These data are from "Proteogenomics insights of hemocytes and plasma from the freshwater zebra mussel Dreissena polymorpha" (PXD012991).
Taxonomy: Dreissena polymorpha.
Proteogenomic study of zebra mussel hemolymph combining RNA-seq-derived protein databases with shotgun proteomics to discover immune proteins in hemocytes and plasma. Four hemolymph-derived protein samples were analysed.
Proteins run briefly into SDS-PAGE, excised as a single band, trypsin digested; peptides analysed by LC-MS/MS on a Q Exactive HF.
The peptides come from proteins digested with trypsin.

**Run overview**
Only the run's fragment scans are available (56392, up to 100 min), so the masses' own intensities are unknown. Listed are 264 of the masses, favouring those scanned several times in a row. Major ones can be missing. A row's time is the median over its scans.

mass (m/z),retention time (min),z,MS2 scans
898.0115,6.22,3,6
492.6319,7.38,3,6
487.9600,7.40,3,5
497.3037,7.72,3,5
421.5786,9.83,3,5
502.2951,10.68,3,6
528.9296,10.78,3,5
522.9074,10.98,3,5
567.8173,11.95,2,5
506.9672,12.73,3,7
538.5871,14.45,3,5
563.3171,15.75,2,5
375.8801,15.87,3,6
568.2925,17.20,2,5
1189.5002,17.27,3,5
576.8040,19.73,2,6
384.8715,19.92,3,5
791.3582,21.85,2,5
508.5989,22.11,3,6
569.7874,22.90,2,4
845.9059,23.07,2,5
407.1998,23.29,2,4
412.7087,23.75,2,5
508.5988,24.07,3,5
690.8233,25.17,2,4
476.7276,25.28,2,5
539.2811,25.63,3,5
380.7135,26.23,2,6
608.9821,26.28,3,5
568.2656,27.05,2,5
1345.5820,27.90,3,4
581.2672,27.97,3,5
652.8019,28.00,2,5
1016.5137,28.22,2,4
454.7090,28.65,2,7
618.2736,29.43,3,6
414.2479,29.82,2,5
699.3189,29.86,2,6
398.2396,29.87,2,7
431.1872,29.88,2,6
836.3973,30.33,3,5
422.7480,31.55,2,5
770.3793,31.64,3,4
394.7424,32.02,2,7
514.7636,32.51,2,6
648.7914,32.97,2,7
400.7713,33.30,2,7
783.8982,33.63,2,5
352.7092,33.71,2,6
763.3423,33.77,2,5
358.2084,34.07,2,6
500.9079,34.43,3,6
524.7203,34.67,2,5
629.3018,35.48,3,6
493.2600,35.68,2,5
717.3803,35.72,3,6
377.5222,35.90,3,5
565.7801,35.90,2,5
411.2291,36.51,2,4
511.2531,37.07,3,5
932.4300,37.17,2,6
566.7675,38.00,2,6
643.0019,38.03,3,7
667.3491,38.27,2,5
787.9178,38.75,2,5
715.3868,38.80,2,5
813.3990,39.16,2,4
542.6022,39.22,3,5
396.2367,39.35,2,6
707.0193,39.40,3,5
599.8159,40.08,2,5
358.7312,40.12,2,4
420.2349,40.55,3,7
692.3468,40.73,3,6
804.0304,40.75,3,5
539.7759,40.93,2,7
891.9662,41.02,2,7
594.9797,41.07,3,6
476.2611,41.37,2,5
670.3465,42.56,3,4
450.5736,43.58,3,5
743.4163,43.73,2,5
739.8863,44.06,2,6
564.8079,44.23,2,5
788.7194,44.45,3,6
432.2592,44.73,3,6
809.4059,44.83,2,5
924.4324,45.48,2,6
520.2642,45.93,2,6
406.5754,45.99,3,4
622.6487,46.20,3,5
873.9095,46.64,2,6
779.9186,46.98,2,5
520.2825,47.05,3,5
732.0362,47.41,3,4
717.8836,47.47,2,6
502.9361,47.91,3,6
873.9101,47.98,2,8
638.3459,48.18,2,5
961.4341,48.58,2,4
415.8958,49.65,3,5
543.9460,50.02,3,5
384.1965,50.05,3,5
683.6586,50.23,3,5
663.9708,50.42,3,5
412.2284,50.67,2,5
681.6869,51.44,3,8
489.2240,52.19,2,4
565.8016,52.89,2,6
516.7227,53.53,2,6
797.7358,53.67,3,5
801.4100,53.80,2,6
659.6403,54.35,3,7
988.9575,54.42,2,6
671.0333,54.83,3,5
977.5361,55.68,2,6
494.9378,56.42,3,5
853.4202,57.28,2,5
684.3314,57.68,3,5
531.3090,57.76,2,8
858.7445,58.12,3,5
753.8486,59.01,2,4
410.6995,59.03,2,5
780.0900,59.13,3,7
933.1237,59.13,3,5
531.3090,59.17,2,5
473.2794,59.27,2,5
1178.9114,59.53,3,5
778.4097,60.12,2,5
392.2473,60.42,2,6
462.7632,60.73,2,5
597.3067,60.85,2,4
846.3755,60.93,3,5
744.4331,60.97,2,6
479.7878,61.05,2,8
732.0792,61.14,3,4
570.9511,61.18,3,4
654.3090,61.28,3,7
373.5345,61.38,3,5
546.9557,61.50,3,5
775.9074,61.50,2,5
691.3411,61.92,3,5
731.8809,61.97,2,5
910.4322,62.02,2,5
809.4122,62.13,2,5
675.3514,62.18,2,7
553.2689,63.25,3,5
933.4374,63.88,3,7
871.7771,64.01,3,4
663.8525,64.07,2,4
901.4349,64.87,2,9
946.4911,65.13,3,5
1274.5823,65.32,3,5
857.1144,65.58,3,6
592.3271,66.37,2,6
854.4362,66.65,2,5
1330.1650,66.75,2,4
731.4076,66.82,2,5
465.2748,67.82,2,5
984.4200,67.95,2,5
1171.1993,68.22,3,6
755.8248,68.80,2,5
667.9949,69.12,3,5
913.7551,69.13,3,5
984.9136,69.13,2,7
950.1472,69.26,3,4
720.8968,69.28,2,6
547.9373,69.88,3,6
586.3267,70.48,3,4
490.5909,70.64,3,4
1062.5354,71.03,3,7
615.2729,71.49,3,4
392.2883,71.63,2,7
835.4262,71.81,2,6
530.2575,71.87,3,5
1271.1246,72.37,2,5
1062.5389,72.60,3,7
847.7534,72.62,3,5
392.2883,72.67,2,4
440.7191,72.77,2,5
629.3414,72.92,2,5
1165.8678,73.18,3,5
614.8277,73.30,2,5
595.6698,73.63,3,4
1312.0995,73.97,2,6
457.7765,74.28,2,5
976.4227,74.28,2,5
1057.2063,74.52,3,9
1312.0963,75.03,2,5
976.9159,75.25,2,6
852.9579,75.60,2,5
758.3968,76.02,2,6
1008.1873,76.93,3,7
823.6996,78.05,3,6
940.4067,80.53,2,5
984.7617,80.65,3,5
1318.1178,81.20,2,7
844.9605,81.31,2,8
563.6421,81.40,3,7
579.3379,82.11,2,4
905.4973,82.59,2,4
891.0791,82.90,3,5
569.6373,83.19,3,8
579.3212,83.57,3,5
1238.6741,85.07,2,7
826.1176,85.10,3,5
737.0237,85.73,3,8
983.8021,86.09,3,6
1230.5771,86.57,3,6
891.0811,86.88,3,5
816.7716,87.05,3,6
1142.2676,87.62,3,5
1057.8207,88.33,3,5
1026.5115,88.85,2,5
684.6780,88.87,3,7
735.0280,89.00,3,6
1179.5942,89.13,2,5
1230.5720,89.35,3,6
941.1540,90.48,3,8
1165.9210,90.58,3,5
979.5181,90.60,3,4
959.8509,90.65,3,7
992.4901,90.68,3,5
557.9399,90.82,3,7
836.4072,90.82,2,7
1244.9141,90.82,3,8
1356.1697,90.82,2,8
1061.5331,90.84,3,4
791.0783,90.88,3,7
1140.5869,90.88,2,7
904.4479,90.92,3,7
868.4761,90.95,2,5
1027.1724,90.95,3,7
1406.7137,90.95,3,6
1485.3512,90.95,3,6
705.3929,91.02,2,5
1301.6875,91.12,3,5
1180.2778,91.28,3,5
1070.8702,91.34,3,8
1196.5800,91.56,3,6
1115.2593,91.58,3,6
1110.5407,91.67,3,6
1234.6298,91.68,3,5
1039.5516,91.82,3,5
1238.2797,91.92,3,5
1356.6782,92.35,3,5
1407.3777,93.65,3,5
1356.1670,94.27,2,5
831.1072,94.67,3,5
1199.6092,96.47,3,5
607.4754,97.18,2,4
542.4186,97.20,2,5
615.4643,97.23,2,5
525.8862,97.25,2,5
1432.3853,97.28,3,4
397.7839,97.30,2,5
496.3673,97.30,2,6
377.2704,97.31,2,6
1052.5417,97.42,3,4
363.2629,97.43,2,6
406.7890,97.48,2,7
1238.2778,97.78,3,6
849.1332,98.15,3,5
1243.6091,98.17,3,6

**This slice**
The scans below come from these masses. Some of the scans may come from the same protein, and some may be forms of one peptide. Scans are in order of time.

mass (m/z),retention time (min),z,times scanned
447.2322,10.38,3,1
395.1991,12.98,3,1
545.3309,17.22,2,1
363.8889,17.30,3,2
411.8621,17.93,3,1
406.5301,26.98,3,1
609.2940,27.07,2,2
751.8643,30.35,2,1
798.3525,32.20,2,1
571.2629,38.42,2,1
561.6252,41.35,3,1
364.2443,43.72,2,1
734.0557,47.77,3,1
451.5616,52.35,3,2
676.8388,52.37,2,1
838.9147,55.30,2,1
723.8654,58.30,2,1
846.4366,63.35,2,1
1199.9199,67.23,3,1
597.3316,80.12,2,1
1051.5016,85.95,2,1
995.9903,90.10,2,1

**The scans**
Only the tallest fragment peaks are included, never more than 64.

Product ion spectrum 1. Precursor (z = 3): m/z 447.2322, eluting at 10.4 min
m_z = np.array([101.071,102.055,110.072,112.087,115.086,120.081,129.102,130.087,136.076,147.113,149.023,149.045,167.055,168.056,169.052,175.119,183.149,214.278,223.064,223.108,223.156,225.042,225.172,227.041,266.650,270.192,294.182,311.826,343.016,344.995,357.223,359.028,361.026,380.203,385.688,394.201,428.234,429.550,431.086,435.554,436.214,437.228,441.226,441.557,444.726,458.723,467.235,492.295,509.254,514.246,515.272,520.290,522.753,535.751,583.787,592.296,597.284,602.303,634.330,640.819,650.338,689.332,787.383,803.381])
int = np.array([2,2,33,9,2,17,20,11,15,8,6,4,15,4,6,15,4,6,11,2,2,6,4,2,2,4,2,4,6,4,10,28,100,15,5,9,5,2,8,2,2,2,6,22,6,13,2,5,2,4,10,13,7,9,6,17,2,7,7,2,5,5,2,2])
Rank 1: RLSYNSSSNRR - secure, 99%
Protein: Large ribosomal subunit protein eL34 (DPMN_035855, A0A9D4MCL9)
Identified fragments: y1 = 175.119; y4²⁺ = 266.650; y9²⁺ = 535.751; y10²⁺ = 592.296; b2 = 270.192; b3 = 357.223; b4 = 520.290; b5 = 634.330; y3-NH3 = 428.234; y4-NH3 = 515.272; y5-NH3 = 602.303; y6-NH3 = 689.332; y7-NH3 = 803.381; y10-NH3²⁺ = 583.787; a4 = 492.295; p-H2O³⁺ = 441.226; p-NH3³⁺ = 441.557; Imm-R-NH3 = 112.087; Imm-Y = 136.076

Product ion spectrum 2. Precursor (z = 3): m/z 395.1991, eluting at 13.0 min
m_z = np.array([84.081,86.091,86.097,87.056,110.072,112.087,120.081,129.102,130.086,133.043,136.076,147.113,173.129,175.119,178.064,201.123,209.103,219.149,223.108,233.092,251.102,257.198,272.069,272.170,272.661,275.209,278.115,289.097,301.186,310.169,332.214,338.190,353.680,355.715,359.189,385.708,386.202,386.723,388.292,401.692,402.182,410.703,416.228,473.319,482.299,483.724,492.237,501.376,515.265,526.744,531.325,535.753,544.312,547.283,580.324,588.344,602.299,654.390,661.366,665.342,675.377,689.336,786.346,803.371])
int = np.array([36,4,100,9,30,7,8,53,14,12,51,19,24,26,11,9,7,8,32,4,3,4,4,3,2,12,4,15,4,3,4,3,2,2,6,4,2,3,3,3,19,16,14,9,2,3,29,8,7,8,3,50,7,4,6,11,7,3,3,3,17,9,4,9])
Against scan 1, this peptide measures about 156.10 Da lighter. Shared peaks include that scan's y1 and y9²⁺. Moved by the same mass: scan 1's b3 to 201.123 (b2 here).
Rank 1: LSYNSSSNRR - secure, 99%
Protein: Large ribosomal subunit protein eL34 (DPMN_035855, A0A9D4MCL9)
Identified fragments: y1 = 175.119; y5²⁺ = 310.169; y6²⁺ = 353.680; y7²⁺ = 410.703; y8²⁺ = 492.237; y9²⁺ = 535.753; b2 = 201.123; y4-NH3 = 515.265; y5-NH3 = 602.299; y6-NH3 = 689.336; y7-NH3 = 803.371; y8-NH3²⁺ = 483.724; y9-H2O²⁺ = 526.744; a2 = 173.129; internal SY-CO = 223.108; internal SY-H2O = 233.092; internal SY = 251.102; internal YN = 278.115; Imm-L/I = 86.097; Imm-N = 87.056; Imm-R-NH3 = 112.087; Imm-Y = 136.076

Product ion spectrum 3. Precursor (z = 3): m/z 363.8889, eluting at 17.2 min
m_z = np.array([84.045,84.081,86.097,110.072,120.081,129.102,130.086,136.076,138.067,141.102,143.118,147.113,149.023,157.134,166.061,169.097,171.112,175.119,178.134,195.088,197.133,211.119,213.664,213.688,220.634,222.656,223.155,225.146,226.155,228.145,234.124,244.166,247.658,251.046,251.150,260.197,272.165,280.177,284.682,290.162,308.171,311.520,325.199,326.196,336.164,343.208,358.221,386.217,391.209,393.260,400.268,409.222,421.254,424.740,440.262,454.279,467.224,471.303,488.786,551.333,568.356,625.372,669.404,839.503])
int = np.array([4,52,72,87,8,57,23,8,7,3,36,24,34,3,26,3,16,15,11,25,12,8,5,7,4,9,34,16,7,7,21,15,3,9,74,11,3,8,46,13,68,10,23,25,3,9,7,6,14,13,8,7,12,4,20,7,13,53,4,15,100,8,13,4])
Rank 1: LHGITPARPK - secure, 99%
Protein: Large ribosomal subunit protein eL34 (DPMN_035855, A0A9D4MCL9)
Identified fragments: y1 = 147.113; y2 = 244.166; y3 = 400.268; y4 = 471.303; y5 = 568.356; y5²⁺ = 284.682; y6 = 669.404; y8 = 839.503; y9²⁺ = 488.786; b2 = 251.150; b3 = 308.171; b4 = 421.254; y1-H2O = 129.102; y1-NH3 = 130.086; y2-H2O = 226.155; y4-NH3 = 454.279; y5-NH3 = 551.333; y6-H2O²⁺ = 326.196; b3-H2O = 290.162; a2 = 223.155; a3 = 280.177; a4 = 393.260; internal PA-CO = 141.102; internal GI-CO = 143.118; internal PA = 169.097; internal GI = 171.112; internal HG = 195.088; internal AR = 228.145; internal PAR = 325.199; internal HGIT = 409.222; Imm-K-NH3 = 84.081; Imm-L/I = 86.097; Imm-H = 110.072

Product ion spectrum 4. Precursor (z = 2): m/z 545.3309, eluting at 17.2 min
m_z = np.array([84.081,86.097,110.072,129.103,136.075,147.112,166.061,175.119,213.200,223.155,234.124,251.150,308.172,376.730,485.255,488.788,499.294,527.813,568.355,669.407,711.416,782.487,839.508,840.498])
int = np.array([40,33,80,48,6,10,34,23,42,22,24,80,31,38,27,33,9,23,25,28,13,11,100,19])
The same neutral mass as scan 3, at another charge and at about the same time. Recurring here: that scan's b2, b3, y1, y5, y6, y8 and y9²⁺.
Rank 1: LHGITPARPK - secure, 99%
Protein: Large ribosomal subunit protein eL34 (DPMN_035855, A0A9D4MCL9)
Identified fragments: y1 = 147.112; y5 = 568.355; y6 = 669.407; y7 = 782.487; y8 = 839.508; y9²⁺ = 488.788; b2 = 251.150; b3 = 308.172; y1-H2O = 129.103; a2 = 223.155; Imm-K-NH3 = 84.081; Imm-L/I = 86.097; Imm-H = 110.072

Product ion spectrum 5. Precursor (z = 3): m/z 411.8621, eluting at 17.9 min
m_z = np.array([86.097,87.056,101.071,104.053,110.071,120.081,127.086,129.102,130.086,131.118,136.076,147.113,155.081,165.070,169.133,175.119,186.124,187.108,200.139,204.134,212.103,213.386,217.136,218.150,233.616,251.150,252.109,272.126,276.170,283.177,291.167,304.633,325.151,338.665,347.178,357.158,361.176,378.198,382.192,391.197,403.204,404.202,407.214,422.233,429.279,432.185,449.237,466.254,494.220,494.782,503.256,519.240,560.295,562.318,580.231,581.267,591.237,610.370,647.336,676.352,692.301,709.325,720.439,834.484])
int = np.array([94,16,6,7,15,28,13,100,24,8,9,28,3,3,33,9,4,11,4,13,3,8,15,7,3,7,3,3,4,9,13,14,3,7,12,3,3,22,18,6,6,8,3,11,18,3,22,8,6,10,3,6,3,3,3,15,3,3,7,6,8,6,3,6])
Rank 1: M[Oxidation]C[Carbamidomethyl]LHNIASSGK - secure, 99%
Protein: Alpha-1,4 glucan phosphorylase (DPMN_089197, A0A9D4KVI1)
Identified fragments: y1 = 147.113; y2 = 204.134; y3 = 291.167; y4 = 378.198; y5 = 449.237; y6 = 562.318; y8²⁺ = 407.214; y1-H2O = 129.102; y1-NH3 = 130.086; y2-H2O = 186.124; y2-NH3 = 187.108; y4-NH3 = 361.176; b3-CH4SO = 357.158; b4-CH4SO = 494.220; Imm-L/I = 86.097; Imm-N = 87.056; Imm-M = 104.053; Imm-H = 110.071

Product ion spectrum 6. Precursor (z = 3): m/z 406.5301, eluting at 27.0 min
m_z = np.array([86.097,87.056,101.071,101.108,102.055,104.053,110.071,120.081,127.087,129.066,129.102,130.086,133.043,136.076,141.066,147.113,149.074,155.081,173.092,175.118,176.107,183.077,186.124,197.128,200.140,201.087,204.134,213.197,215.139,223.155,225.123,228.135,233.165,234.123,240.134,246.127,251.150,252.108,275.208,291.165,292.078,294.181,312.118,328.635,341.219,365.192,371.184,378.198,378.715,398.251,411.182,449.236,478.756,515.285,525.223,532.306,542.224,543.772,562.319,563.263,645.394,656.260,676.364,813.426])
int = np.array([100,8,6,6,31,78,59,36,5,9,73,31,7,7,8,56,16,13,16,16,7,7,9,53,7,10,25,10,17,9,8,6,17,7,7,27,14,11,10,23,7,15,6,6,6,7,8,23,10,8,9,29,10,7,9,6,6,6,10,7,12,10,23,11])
Against scan 5, the neutral mass is about 16.00 Da lighter. Shared peaks include scan 5's y1, y2, y3, y4, y5 and y6.
Rank 1: MC[Carbamidomethyl]LHNIASSGK - secure, 99%
Protein: Alpha-1,4 glucan phosphorylase (DPMN_089197, A0A9D4KVI1)
Identified fragments: y1 = 147.113; y2 = 204.134; y3 = 291.165; y4 = 378.198; y5 = 449.236; y5²⁺ = 225.123; y6 = 562.319; y7 = 676.364; y8 = 813.426; y10²⁺ = 543.772; b2 = 292.078; b4 = 542.224; b5 = 656.260; b5²⁺ = 328.635; y1-H2O = 129.102; y1-NH3 = 130.086; y2-H2O = 186.124; internal NI-CO = 200.140; internal LH-CO = 223.155; internal NI = 228.135; internal LH = 251.150; internal HN = 252.108; internal LHN = 365.192; internal C[Carbamidomethyl]LH = 411.182; internal C[Carbamidomethyl]LHN = 525.223; Imm-L/I = 86.097; Imm-N = 87.056; Imm-K = 101.108; Imm-M = 104.053; Imm-H = 110.071; Imm-C(cam) = 133.043

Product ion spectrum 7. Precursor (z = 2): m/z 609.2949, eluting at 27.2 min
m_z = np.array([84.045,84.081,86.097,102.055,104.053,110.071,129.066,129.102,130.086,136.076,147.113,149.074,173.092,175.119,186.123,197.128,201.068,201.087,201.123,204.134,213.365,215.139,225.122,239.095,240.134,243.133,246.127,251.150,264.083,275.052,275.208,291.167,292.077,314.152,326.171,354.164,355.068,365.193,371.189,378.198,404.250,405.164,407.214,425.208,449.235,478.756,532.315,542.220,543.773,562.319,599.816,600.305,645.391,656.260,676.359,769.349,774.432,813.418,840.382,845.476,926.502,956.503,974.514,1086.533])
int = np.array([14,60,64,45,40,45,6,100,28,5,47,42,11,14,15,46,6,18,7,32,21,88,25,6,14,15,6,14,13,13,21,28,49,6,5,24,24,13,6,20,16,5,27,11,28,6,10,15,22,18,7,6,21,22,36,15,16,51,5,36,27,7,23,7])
The same neutral mass as scan 6, at another charge and at about the same time. The peaks in common include scan 6's y3, y4, y5, y5²⁺, y6, y7, y8 and y10²⁺.
Rank 1: MC[Carbamidomethyl]LHNIASSGK - secure, 99%
Protein: Alpha-1,4 glucan phosphorylase (DPMN_089197, A0A9D4KVI1)
Identified fragments: y1 = 147.113; y2 = 204.134; y3 = 291.167; y4 = 378.198; y5 = 449.235; y5²⁺ = 225.122; y6 = 562.319; y7 = 676.359; y8 = 813.418; y8²⁺ = 407.214; y9 = 926.502; y10 = 1086.533; y10²⁺ = 543.773; b2 = 292.077; b3 = 405.164; b4 = 542.220; b5 = 656.260; b6 = 769.349; b7 = 840.382; y1-H2O = 129.102; y1-NH3 = 130.086; y2-H2O = 186.123; a2 = 264.083; internal LH = 251.150; internal LHN = 365.193; Imm-K-NH3 = 84.081; Imm-L/I = 86.097; Imm-M = 104.053; Imm-H = 110.071

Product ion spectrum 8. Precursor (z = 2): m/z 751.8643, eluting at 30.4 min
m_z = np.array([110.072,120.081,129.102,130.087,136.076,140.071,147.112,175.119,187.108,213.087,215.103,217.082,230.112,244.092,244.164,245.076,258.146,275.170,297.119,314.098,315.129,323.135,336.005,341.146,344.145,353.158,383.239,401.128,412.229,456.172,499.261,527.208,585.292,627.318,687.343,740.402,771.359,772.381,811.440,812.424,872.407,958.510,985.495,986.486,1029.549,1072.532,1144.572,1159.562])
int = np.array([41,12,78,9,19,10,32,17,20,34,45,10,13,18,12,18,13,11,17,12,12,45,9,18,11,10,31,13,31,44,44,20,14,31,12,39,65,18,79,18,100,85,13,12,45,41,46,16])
Rank 1: ETQDAFALQSHQK - secure, 99%
Protein: Uncharacterized protein (DPMN_062442, A0A9D4C8T1)
Identified fragments: y1 = 147.112; y2 = 275.170; y3 = 412.229; y4 = 499.261; y5 = 627.318; y6 = 740.402; y7 = 811.440; y8 = 958.510; y9 = 1029.549; y10 = 1144.572; y12²⁺ = 687.343; y1-H2O = 129.102; y1-NH3 = 130.087; y2-NH3 = 258.146; b2-H2O = 213.087; b3-H2O = 341.146; b4-H2O = 456.172; b5-H2O = 527.208; internal TQ = 230.112; internal QD = 244.092; internal QDA = 315.129; internal QSH = 353.158; Imm-H = 110.072; Imm-F = 120.081

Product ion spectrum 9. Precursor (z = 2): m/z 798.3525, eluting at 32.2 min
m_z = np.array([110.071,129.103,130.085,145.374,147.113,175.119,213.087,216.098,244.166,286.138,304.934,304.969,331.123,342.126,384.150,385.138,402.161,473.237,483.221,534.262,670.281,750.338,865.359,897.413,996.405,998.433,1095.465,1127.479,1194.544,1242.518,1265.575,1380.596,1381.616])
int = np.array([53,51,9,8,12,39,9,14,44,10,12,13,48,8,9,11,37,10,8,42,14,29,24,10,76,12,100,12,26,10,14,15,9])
Rank 1: SQDAVVMDTDSGSQR - secure, 99%
Protein: MCM3-like winged helix domain-containing protein (DPMN_068946, A0A9D3YYI4)
Identified fragments: y1 = 175.119; y5 = 534.262; y7 = 750.338; y8 = 865.359; y9 = 996.405; y10 = 1095.465; y11 = 1194.544; y12 = 1265.575; y13 = 1380.596; b2 = 216.098; b3 = 331.123; b4 = 402.161; b4-H2O = 384.150; b4-NH3 = 385.138; b5-H2O = 483.221; internal DAV = 286.138

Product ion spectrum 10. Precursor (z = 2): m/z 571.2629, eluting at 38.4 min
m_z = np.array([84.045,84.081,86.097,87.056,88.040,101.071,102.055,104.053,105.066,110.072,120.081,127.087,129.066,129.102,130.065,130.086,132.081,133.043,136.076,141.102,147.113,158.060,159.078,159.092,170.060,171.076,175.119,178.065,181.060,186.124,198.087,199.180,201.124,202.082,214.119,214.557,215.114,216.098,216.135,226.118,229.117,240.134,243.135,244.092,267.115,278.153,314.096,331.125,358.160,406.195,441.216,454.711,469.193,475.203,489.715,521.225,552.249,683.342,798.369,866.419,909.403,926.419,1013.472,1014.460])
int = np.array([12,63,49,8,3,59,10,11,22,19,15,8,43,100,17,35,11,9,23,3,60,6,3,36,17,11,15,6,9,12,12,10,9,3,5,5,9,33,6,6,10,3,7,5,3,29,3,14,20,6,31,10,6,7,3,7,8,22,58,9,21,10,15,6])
Rank 1: GASQDLEYMK - secure, 99%
Protein: Caspase family p20 domain-containing protein (DPMN_035546, A0A9D4M9V7)
Identified fragments: y1 = 147.113; y2 = 278.153; y3 = 441.216; y5 = 683.342; y6 = 798.369; b2 = 129.066; b3 = 216.098; y1-H2O = 129.102; y1-NH3 = 130.086; y4-H2O = 552.249; y7-NH3 = 909.403; y7-H2O²⁺ = 454.711; b3-H2O = 198.087; a2 = 101.071; internal AS = 159.078; internal DL-CO = 201.124; internal DL = 229.117; internal LE = 243.135; internal QD = 244.092; internal SQD = 331.125; internal DLE = 358.160; internal LEY = 406.195; internal DLEY = 521.225; Imm-E-H2O = 84.045; Imm-K-NH3 = 84.081; Imm-L/I = 86.097; Imm-D = 88.040; Imm-E = 102.055; Imm-M = 104.053; Imm-Y = 136.076

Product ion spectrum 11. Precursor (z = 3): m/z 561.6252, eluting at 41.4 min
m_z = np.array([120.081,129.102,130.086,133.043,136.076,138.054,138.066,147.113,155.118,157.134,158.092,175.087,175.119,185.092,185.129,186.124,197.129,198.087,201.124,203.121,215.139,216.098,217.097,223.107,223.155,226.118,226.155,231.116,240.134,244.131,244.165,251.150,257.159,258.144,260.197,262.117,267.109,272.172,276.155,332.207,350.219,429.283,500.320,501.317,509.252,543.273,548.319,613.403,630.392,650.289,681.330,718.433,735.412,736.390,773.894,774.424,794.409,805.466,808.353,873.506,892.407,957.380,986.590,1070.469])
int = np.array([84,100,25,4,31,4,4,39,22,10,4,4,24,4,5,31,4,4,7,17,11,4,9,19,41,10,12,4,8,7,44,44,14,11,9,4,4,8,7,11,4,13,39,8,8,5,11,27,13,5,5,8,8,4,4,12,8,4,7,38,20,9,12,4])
Rank 1: FNDKYC[Carbamidomethyl]ELLAGKPK - secure, 99%
Protein: Caspase family p20 domain-containing protein (DPMN_035546, A0A9D4M9V7)
Identified fragments: y1 = 147.113; y2 = 244.165; y4 = 429.283; y5 = 500.320; y6 = 613.403; b2 = 262.117; b7 = 957.380; b8 = 1070.469; y1-H2O = 129.102; y1-NH3 = 130.086; y2-H2O = 226.155; b5-H2O = 650.289; internal AGK = 257.159; Imm-F = 120.081; Imm-C(cam) = 133.043; Imm-Y = 136.076

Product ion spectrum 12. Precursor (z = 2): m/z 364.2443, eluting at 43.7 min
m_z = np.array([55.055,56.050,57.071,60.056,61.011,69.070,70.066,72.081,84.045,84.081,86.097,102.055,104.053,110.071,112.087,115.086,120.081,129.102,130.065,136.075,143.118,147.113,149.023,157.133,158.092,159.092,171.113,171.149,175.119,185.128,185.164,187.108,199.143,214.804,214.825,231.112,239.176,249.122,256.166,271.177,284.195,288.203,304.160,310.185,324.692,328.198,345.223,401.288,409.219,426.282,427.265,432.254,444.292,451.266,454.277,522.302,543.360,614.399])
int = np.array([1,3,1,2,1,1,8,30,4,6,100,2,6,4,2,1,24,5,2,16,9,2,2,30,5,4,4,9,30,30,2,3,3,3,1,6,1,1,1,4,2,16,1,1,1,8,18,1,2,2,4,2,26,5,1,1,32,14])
Rank 1: LAVVGIR - secure, 99%
Protein: Hepatocyte growth factor-regulated tyrosine kinase substrate (DPMN_024933, A0A9D4LNC7)
Identified fragments: y1 = 175.119; y2 = 288.203; y3 = 345.223; y4 = 444.292; y5 = 543.360; y6 = 614.399; b2 = 185.128; b3 = 284.195; y1-NH3 = 158.092; y2-NH3 = 271.177; y3-NH3 = 328.198; y4-H2O = 426.282; y4-NH3 = 427.265; a2 = 157.133; internal AV-CO = 143.118; internal AV = 171.113; internal VV-CO = 171.149; internal VV = 199.143; internal VVG = 256.166; Imm-V = 72.081; Imm-L/I = 86.097; Imm-R-NH3 = 112.087

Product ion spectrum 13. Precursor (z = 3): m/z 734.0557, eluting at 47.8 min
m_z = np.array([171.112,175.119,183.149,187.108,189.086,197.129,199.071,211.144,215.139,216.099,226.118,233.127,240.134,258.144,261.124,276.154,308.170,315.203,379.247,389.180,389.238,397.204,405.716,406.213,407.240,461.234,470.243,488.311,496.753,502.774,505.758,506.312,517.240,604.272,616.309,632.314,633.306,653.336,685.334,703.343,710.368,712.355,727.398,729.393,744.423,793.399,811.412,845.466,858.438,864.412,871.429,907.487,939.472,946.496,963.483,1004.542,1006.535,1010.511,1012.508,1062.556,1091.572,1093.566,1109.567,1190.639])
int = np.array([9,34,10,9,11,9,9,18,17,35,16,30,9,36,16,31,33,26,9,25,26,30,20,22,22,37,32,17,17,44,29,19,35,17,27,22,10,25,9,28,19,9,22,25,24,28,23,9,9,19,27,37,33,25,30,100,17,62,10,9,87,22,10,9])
Rank 1: LGHVVM[Oxidation]GTQAVSPYQQVIEK - secure, 99%
Protein: Eukaryotic translation initiation factor 3 subunit E (DPMN_177098, A0A9D4EAE0)
Identified fragments: y2 = 276.154; y3 = 389.238; y4 = 488.311; y6 = 744.423; y7 = 907.487; y8 = 1004.542; y8²⁺ = 502.774; y9 = 1091.572; y10 = 1190.639; b2 = 171.112; b3 = 308.170; b4 = 407.240; b5 = 506.312; b6 = 653.336; b7 = 710.368; b8 = 811.412; b8²⁺ = 406.213; b9 = 939.472; b9²⁺ = 470.243; b10 = 1010.511; b10²⁺ = 505.758; b11 = 1109.567; y2-H2O = 258.144; y6-NH3 = 727.398; b8-H2O = 793.399; b8-H2O²⁺ = 397.204; b9-H2O²⁺ = 461.234; b10-H2O²⁺ = 496.753; a4 = 379.247; internal VS = 187.108; internal PY-CO = 233.127; internal PY = 261.124; internal PYQ = 389.180; internal PYQQ = 517.240; internal PYQQV = 616.309; internal PYQQVI = 729.393

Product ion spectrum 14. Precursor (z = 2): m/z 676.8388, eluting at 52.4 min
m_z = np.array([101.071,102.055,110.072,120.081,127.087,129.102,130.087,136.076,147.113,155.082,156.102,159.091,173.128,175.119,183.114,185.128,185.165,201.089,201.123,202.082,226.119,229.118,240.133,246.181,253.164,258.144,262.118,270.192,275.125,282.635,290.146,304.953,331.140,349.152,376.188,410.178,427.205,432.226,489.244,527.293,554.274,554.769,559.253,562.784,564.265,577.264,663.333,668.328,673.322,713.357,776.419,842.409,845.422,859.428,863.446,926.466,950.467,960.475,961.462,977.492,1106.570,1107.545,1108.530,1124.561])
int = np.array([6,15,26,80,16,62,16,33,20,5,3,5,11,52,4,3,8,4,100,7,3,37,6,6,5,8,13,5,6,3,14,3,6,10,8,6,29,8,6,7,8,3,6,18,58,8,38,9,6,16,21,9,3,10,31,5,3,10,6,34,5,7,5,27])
Rank 1: DIFNSLVHHDR - secure, 99%
Protein: Alpha-1,4 glucan phosphorylase (DPMN_089197, A0A9D4KVI1)
Identified fragments: y1 = 175.119; y2 = 290.146; y3 = 427.205; y4 = 564.265; y5 = 663.333; y6 = 776.419; y7 = 863.446; y7²⁺ = 432.226; y8 = 977.492; y8²⁺ = 489.244; y9 = 1124.561; y9²⁺ = 562.784; b2 = 229.118; b3 = 376.188; b5 = 577.264; b8 = 926.466; y3-NH3 = 410.178; y8-NH3 = 960.475; y9-NH3²⁺ = 554.274; b5-H2O = 559.253; b6-NH3 = 673.322; a2 = 201.123; p-NH3²⁺ = 668.328; internal NS = 202.082; internal FN = 262.118; internal HH = 275.125; internal FNS-H2O = 331.140; internal FNS = 349.152; Imm-H = 110.072; Imm-F = 120.081

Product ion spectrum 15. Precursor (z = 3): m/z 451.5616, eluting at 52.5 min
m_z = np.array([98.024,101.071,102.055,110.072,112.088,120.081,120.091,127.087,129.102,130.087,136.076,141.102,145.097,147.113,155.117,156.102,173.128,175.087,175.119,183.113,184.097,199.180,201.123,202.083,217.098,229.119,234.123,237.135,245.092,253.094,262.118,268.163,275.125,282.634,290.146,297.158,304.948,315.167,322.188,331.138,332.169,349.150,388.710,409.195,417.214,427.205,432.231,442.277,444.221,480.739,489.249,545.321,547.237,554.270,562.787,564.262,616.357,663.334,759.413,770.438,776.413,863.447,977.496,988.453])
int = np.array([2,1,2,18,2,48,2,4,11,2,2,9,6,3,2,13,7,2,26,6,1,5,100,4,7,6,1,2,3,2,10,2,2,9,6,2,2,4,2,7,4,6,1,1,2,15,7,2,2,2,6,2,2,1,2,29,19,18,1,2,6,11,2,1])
The same neutral mass as scan 14, in a different charge state and at about the same time. Shared peaks include that scan's y4, y5, y6, y7, y7²⁺, y8, y8²⁺ and y9²⁺.
Rank 1: DIFNSLVHHDR - secure, 99%
Protein: Alpha-1,4 glucan phosphorylase (DPMN_089197, A0A9D4KVI1)
Identified fragments: y1 = 175.119; y2 = 290.146; y3 = 427.205; y4 = 564.262; y4²⁺ = 282.634; y5 = 663.334; y5²⁺ = 332.169; y6 = 776.413; y6²⁺ = 388.710; y7 = 863.447; y7²⁺ = 432.231; y8 = 977.496; y8²⁺ = 489.249; y9²⁺ = 562.787; b2 = 229.119; y3-H2O = 409.195; y4-NH3 = 547.237; y8-NH3²⁺ = 480.739; y9-NH3²⁺ = 554.270; a2 = 201.123; internal NS = 202.083; internal FN-CO = 234.123; internal VH = 237.135; internal HD = 253.094; internal FN = 262.118; internal HH = 275.125; internal NSL-H2O = 297.158; internal NSL = 315.167; internal FNS-H2O = 331.138; internal FNS = 349.150; Imm-H = 110.072; Imm-R-NH3 = 112.088; Imm-F = 120.081

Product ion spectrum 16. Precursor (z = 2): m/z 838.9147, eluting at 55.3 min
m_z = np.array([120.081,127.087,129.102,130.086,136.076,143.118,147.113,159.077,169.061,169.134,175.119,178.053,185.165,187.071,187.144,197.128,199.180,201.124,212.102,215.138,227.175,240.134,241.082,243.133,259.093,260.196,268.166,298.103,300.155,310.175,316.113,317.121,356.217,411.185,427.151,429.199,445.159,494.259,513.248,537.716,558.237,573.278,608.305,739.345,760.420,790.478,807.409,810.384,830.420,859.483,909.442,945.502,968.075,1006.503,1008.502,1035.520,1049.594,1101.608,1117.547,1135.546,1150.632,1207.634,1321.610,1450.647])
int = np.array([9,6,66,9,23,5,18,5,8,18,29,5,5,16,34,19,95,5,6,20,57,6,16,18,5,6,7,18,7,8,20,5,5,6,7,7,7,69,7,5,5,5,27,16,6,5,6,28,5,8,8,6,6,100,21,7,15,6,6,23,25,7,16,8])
Rank 1: unknown

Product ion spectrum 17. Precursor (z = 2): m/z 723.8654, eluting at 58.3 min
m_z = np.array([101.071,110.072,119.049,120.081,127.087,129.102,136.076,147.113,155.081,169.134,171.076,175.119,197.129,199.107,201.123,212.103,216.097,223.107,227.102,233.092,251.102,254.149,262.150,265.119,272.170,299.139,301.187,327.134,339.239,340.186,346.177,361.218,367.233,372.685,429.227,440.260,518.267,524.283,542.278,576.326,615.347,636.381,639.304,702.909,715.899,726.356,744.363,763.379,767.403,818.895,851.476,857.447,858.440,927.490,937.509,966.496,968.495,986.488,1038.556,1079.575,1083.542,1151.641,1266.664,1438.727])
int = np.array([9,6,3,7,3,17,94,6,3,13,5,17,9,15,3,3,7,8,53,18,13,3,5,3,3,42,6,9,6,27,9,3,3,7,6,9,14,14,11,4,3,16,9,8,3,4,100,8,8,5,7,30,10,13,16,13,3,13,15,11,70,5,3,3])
Rank 1: YSLPELPEGQGTR - secure, 99%
Protein: Caspase family p20 domain-containing protein (DPMN_035546, A0A9D4M9V7)
Identified fragments: y1 = 175.119; y5 = 518.267; y7 = 744.363; y7²⁺ = 372.685; y8 = 857.447; y8²⁺ = 429.227; y10 = 1083.542; y10²⁺ = 542.278; b2 = 251.102; b9 = 986.488; y7-H2O = 726.356; b2-H2O = 233.092; b3-H2O = 346.177; a2 = 223.107; internal PE-CO = 199.107; internal SL = 201.123; internal PE = 227.102; internal LPE = 340.186; Imm-Q = 101.071; Imm-Y = 136.076
Likely co-fragmented peptide: YYTSQSGDDLTGLKDYVSR/3 at m/z 723.34, with y2 = 262.150; b2 = 327.134; y3 = 361.218; y4 = 524.283; y6 = 767.403; y8 = 937.509; y9 = 1038.556; y10 = 1151.641; y11 = 1266.664

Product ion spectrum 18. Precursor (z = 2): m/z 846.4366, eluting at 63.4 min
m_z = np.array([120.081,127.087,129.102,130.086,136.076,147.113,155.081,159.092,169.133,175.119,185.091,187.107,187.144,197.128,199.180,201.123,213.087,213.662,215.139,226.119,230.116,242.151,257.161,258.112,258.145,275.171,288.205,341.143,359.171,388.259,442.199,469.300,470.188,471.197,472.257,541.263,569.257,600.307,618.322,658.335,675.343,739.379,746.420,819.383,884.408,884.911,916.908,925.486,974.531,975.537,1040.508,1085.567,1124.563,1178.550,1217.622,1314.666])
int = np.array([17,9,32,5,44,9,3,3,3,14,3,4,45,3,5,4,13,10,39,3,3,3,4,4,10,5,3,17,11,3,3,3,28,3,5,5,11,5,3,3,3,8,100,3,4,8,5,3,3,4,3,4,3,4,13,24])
Rank 1: TLYPDQEVPGGFIQK - secure, 99%
Protein: Eukaryotic translation initiation factor 3 subunit E (DPMN_177098, A0A9D4EAE0)
Identified fragments: y1 = 147.113; y2 = 275.171; y3 = 388.259; y7 = 746.420; y9 = 974.531; y11 = 1217.622; y12 = 1314.666; y13²⁺ = 739.379; b2 = 215.139; y1-H2O = 129.102; y1-NH3 = 130.086; y2-H2O = 257.161; y2-NH3 = 258.145; y10-NH3 = 1085.567; y11-H2O²⁺ = 600.307; b2-H2O = 197.128; a2 = 187.144; internal PG-CO = 127.087; internal PG = 155.081; internal PD-CO = 185.091; internal PD = 213.087; internal IQ = 242.151; internal PDQ = 341.143; internal PGGF = 359.171; internal PDQE = 470.188; internal PGGFI = 472.257; internal PDQEV = 569.257; Imm-F = 120.081; Imm-Y = 136.076; y9 isotope = 975.537

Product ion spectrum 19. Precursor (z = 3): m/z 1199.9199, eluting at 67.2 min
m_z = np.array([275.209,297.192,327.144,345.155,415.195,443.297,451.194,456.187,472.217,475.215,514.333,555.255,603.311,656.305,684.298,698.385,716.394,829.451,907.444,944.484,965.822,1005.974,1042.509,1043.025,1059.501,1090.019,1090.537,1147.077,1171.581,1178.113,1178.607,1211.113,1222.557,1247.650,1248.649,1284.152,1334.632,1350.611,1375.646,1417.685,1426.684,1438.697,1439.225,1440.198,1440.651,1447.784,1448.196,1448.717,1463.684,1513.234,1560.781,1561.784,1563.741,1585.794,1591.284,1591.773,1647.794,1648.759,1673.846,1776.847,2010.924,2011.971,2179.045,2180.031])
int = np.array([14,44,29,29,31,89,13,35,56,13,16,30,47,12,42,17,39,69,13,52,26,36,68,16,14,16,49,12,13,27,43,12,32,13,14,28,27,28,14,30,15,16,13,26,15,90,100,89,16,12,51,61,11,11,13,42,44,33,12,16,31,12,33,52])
Rank 1: DIWGTEPTEFKLPAPHESPLQYDDSNNAPAKK selected as M+2 - secure, 99%
Protein: Alpha-1,4 glucan phosphorylase (DPMN_089197, A0A9D4KVI1)
Identified fragments: y2 = 275.209; y4 = 443.297; y5 = 514.333; y8 = 829.451; y9 = 944.484; y10 = 1059.501; y11 = 1222.557; y12 = 1350.611; y13 = 1463.684; y14 = 1560.781; y15 = 1647.794; y16 = 1776.847; y18 = 2010.924; y18²⁺ = 1005.974; y20 = 2179.045; y20²⁺ = 1090.019; y23²⁺ = 1284.152; y29²⁺ = 1591.284; b3 = 415.195; b4 = 472.217; b12 = 1417.685; b14 = 1585.794; y26-H2O²⁺ = 1438.697; y26-NH3²⁺ = 1439.225; b5-H2O = 555.255; b6-H2O = 684.298; b21-H2O²⁺ = 1178.607; b24-NH3²⁺ = 1375.646; internal PAK = 297.192; internal WGT-H2O = 327.144; internal WGT = 345.155; internal PHES = 451.194; internal PTEF = 475.215; internal PTEFK = 603.311; internal PTEFKL = 716.394; y14 isotope = 1561.784; y29²⁺ isotope = 1591.773; y20 isotope = 2180.031

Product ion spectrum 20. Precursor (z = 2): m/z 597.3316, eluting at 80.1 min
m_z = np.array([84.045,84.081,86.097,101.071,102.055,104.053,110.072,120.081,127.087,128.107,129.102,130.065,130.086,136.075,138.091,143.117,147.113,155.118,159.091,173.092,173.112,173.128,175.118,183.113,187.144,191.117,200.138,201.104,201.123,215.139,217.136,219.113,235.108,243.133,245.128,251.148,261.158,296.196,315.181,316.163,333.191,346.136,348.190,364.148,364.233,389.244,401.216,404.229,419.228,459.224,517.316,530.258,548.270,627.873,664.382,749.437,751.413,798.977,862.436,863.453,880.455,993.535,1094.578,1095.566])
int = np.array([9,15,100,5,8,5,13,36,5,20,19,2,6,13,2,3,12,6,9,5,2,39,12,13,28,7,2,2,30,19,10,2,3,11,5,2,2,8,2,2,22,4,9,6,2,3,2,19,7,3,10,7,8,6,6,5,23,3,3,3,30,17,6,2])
Rank 1: VTIESFLAWK - secure, 99%
Protein: RWD domain-containing protein (DPMN_053337, A0A9D4CN51)
Identified fragments: y1 = 147.113; y2 = 333.191; y3 = 404.229; y4 = 517.316; y5 = 664.382; y6 = 751.413; y7 = 880.455; y8 = 993.535; y9 = 1094.578; b2 = 201.123; y1-H2O = 129.102; y1-NH3 = 130.086; y2-H2O = 315.181; y2-NH3 = 316.163; y7-H2O = 862.436; b2-H2O = 183.113; b3-H2O = 296.196; a2 = 173.128; internal TI-CO = 187.144; internal TI = 215.139; internal SF = 235.108; internal IE = 243.133; internal FL = 261.158; internal ESF-H2O = 346.136; internal SFL = 348.190; internal ESF = 364.148; internal SFLA = 419.228; Imm-E-H2O = 84.045; Imm-K-NH3 = 84.081; Imm-L/I = 86.097; Imm-E = 102.055; Imm-F = 120.081; Imm-W = 159.091

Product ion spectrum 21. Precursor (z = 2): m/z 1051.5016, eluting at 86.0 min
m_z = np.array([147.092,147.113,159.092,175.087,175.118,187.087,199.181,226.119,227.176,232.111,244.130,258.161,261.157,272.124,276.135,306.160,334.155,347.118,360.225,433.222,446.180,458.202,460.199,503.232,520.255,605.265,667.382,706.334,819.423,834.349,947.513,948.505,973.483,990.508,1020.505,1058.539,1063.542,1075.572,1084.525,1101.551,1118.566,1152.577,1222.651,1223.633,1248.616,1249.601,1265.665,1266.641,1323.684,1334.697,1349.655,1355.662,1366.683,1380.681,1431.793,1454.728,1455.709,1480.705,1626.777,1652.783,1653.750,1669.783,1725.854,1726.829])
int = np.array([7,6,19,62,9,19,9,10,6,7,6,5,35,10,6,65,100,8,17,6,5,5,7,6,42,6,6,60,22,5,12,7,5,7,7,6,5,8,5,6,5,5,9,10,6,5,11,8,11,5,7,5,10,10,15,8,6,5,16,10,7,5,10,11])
Rank 1: NIM[Oxidation]M[Oxidation]TVDLEDVTC[Carbamidomethyl]IFLR - uncertain, 50%
Protein: protein-serine/threonine phosphatase (DPMN_001665, A0A9D4RT92), if the peptide is right
Identified fragments: y1 = 175.118; y9 = 1152.577; y10 = 1265.665; y11 = 1380.681; y10-NH3 = 1248.616

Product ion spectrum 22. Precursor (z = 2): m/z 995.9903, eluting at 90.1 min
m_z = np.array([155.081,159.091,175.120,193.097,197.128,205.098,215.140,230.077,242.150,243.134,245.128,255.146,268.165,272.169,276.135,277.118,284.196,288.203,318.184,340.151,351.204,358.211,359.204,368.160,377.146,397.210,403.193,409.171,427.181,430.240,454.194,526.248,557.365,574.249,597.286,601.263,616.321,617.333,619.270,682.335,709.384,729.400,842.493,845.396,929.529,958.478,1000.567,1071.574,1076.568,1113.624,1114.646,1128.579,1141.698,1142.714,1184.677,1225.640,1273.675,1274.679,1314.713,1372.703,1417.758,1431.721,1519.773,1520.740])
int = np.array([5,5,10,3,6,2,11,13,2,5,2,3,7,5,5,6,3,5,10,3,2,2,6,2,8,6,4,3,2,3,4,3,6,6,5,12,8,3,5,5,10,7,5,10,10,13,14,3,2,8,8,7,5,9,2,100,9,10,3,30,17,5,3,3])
Rank 1: EIDNFFPGILYYMNVR - secure, 99%
Protein: protein-serine/threonine phosphatase (DPMN_001665, A0A9D4RT92)
Identified fragments: y1 = 175.120; y5 = 682.335; y6 = 845.396; y7 = 958.478; y8 = 1071.574; y9 = 1128.579; y10 = 1225.640; y11 = 1372.703; y12 = 1519.773; b2 = 243.134; b5 = 619.270; b3-H2O = 340.151; b4-H2O = 454.194; b5-H2O = 601.263; a2 = 215.140; internal PG = 155.081; internal DN = 230.077; internal FP = 245.128; internal PGI = 268.165; internal GIL = 284.196; internal DNF = 377.146

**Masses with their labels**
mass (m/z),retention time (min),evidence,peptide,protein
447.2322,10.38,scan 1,RLSYNSSSNRR,Large ribosomal subunit protein eL34 (A0A9D4MCL9)
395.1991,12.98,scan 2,LSYNSSSNRR,Large ribosomal subunit protein eL34 (A0A9D4MCL9)
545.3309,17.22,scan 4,LHGITPARPK,Large ribosomal subunit protein eL34 (A0A9D4MCL9)
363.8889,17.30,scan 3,LHGITPARPK,Large ribosomal subunit protein eL34 (A0A9D4MCL9)
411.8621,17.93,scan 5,M[Oxidation]C[Carbamidomethyl]LHNIASSGK,"Alpha-1,4 glucan phosphorylase (A0A9D4KVI1)"
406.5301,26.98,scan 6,MC[Carbamidomethyl]LHNIASSGK,"Alpha-1,4 glucan phosphorylase (A0A9D4KVI1)"
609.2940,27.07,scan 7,MC[Carbamidomethyl]LHNIASSGK,"Alpha-1,4 glucan phosphorylase (A0A9D4KVI1)"
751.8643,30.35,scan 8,ETQDAFALQSHQK,Uncharacterized protein (A0A9D4C8T1)
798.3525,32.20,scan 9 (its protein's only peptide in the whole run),SQDAVVMDTDSGSQR,MCM3-like winged helix domain-containing protein (A0A9D3YYI4) (rests on one peptide)
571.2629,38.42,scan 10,GASQDLEYMK,Caspase family p20 domain-containing protein (A0A9D4M9V7)
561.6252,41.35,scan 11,FNDKYC[Carbamidomethyl]ELLAGKPK,Caspase family p20 domain-containing protein (A0A9D4M9V7)
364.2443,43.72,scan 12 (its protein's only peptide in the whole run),LAVVGIR,Hepatocyte growth factor-regulated tyrosine kinase substrate (A0A9D4LNC7) (rests on one peptide)
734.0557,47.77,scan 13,LGHVVM[Oxidation]GTQAVSPYQQVIEK,Eukaryotic translation initiation factor 3 subunit E (A0A9D4EAE0)
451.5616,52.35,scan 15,DIFNSLVHHDR,"Alpha-1,4 glucan phosphorylase (A0A9D4KVI1)"
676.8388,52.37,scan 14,DIFNSLVHHDR,"Alpha-1,4 glucan phosphorylase (A0A9D4KVI1)"
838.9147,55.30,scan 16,not assigned,-
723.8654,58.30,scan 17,YSLPELPEGQGTR,Caspase family p20 domain-containing protein (A0A9D4M9V7)
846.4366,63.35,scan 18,TLYPDQEVPGGFIQK,Eukaryotic translation initiation factor 3 subunit E (A0A9D4EAE0)
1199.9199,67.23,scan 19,DIWGTEPTEFKLPAPHESPLQYDDSNNAPAKK selected as M+2,"Alpha-1,4 glucan phosphorylase (A0A9D4KVI1)"
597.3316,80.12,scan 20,VTIESFLAWK,RWD domain-containing protein (A0A9D4CN51)
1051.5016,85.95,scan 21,NIM[Oxidation]M[Oxidation]TVDLEDVTC[Carbamidomethyl]IFLR (uncertain),"protein-serine/threonine phosphatase (A0A9D4RT92), if the peptide is right"
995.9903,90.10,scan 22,EIDNFFPGILYYMNVR,protein-serine/threonine phosphatase (A0A9D4RT92)

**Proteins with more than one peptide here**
- Scans 1, 2, 3 and 4: 3 peptides of Large ribosomal subunit protein eL34 (DPMN_035855, A0A9D4MCL9). These scans cover residues 10-20 and 52-61 of its 88 residues.
- Scans 5, 6, 7, 14, 15 and 19: 3 peptides of Alpha-1,4 glucan phosphorylase (DPMN_089197, A0A9D4KVI1). These scans cover residues 680-690, 720-730 and 743-774 of its 774 residues.
- Scans 10, 11 and 17: 3 peptides of Caspase family p20 domain-containing protein (DPMN_035546, A0A9D4M9V7). These scans cover residues 6-18, 39-48 and 132-145 of its 363 residues.
- Scans 13 and 18: 2 peptides of Eukaryotic translation initiation factor 3 subunit E (DPMN_177098, A0A9D4EAE0). These scans cover residues 60-74 and 387-406 of its 439 residues.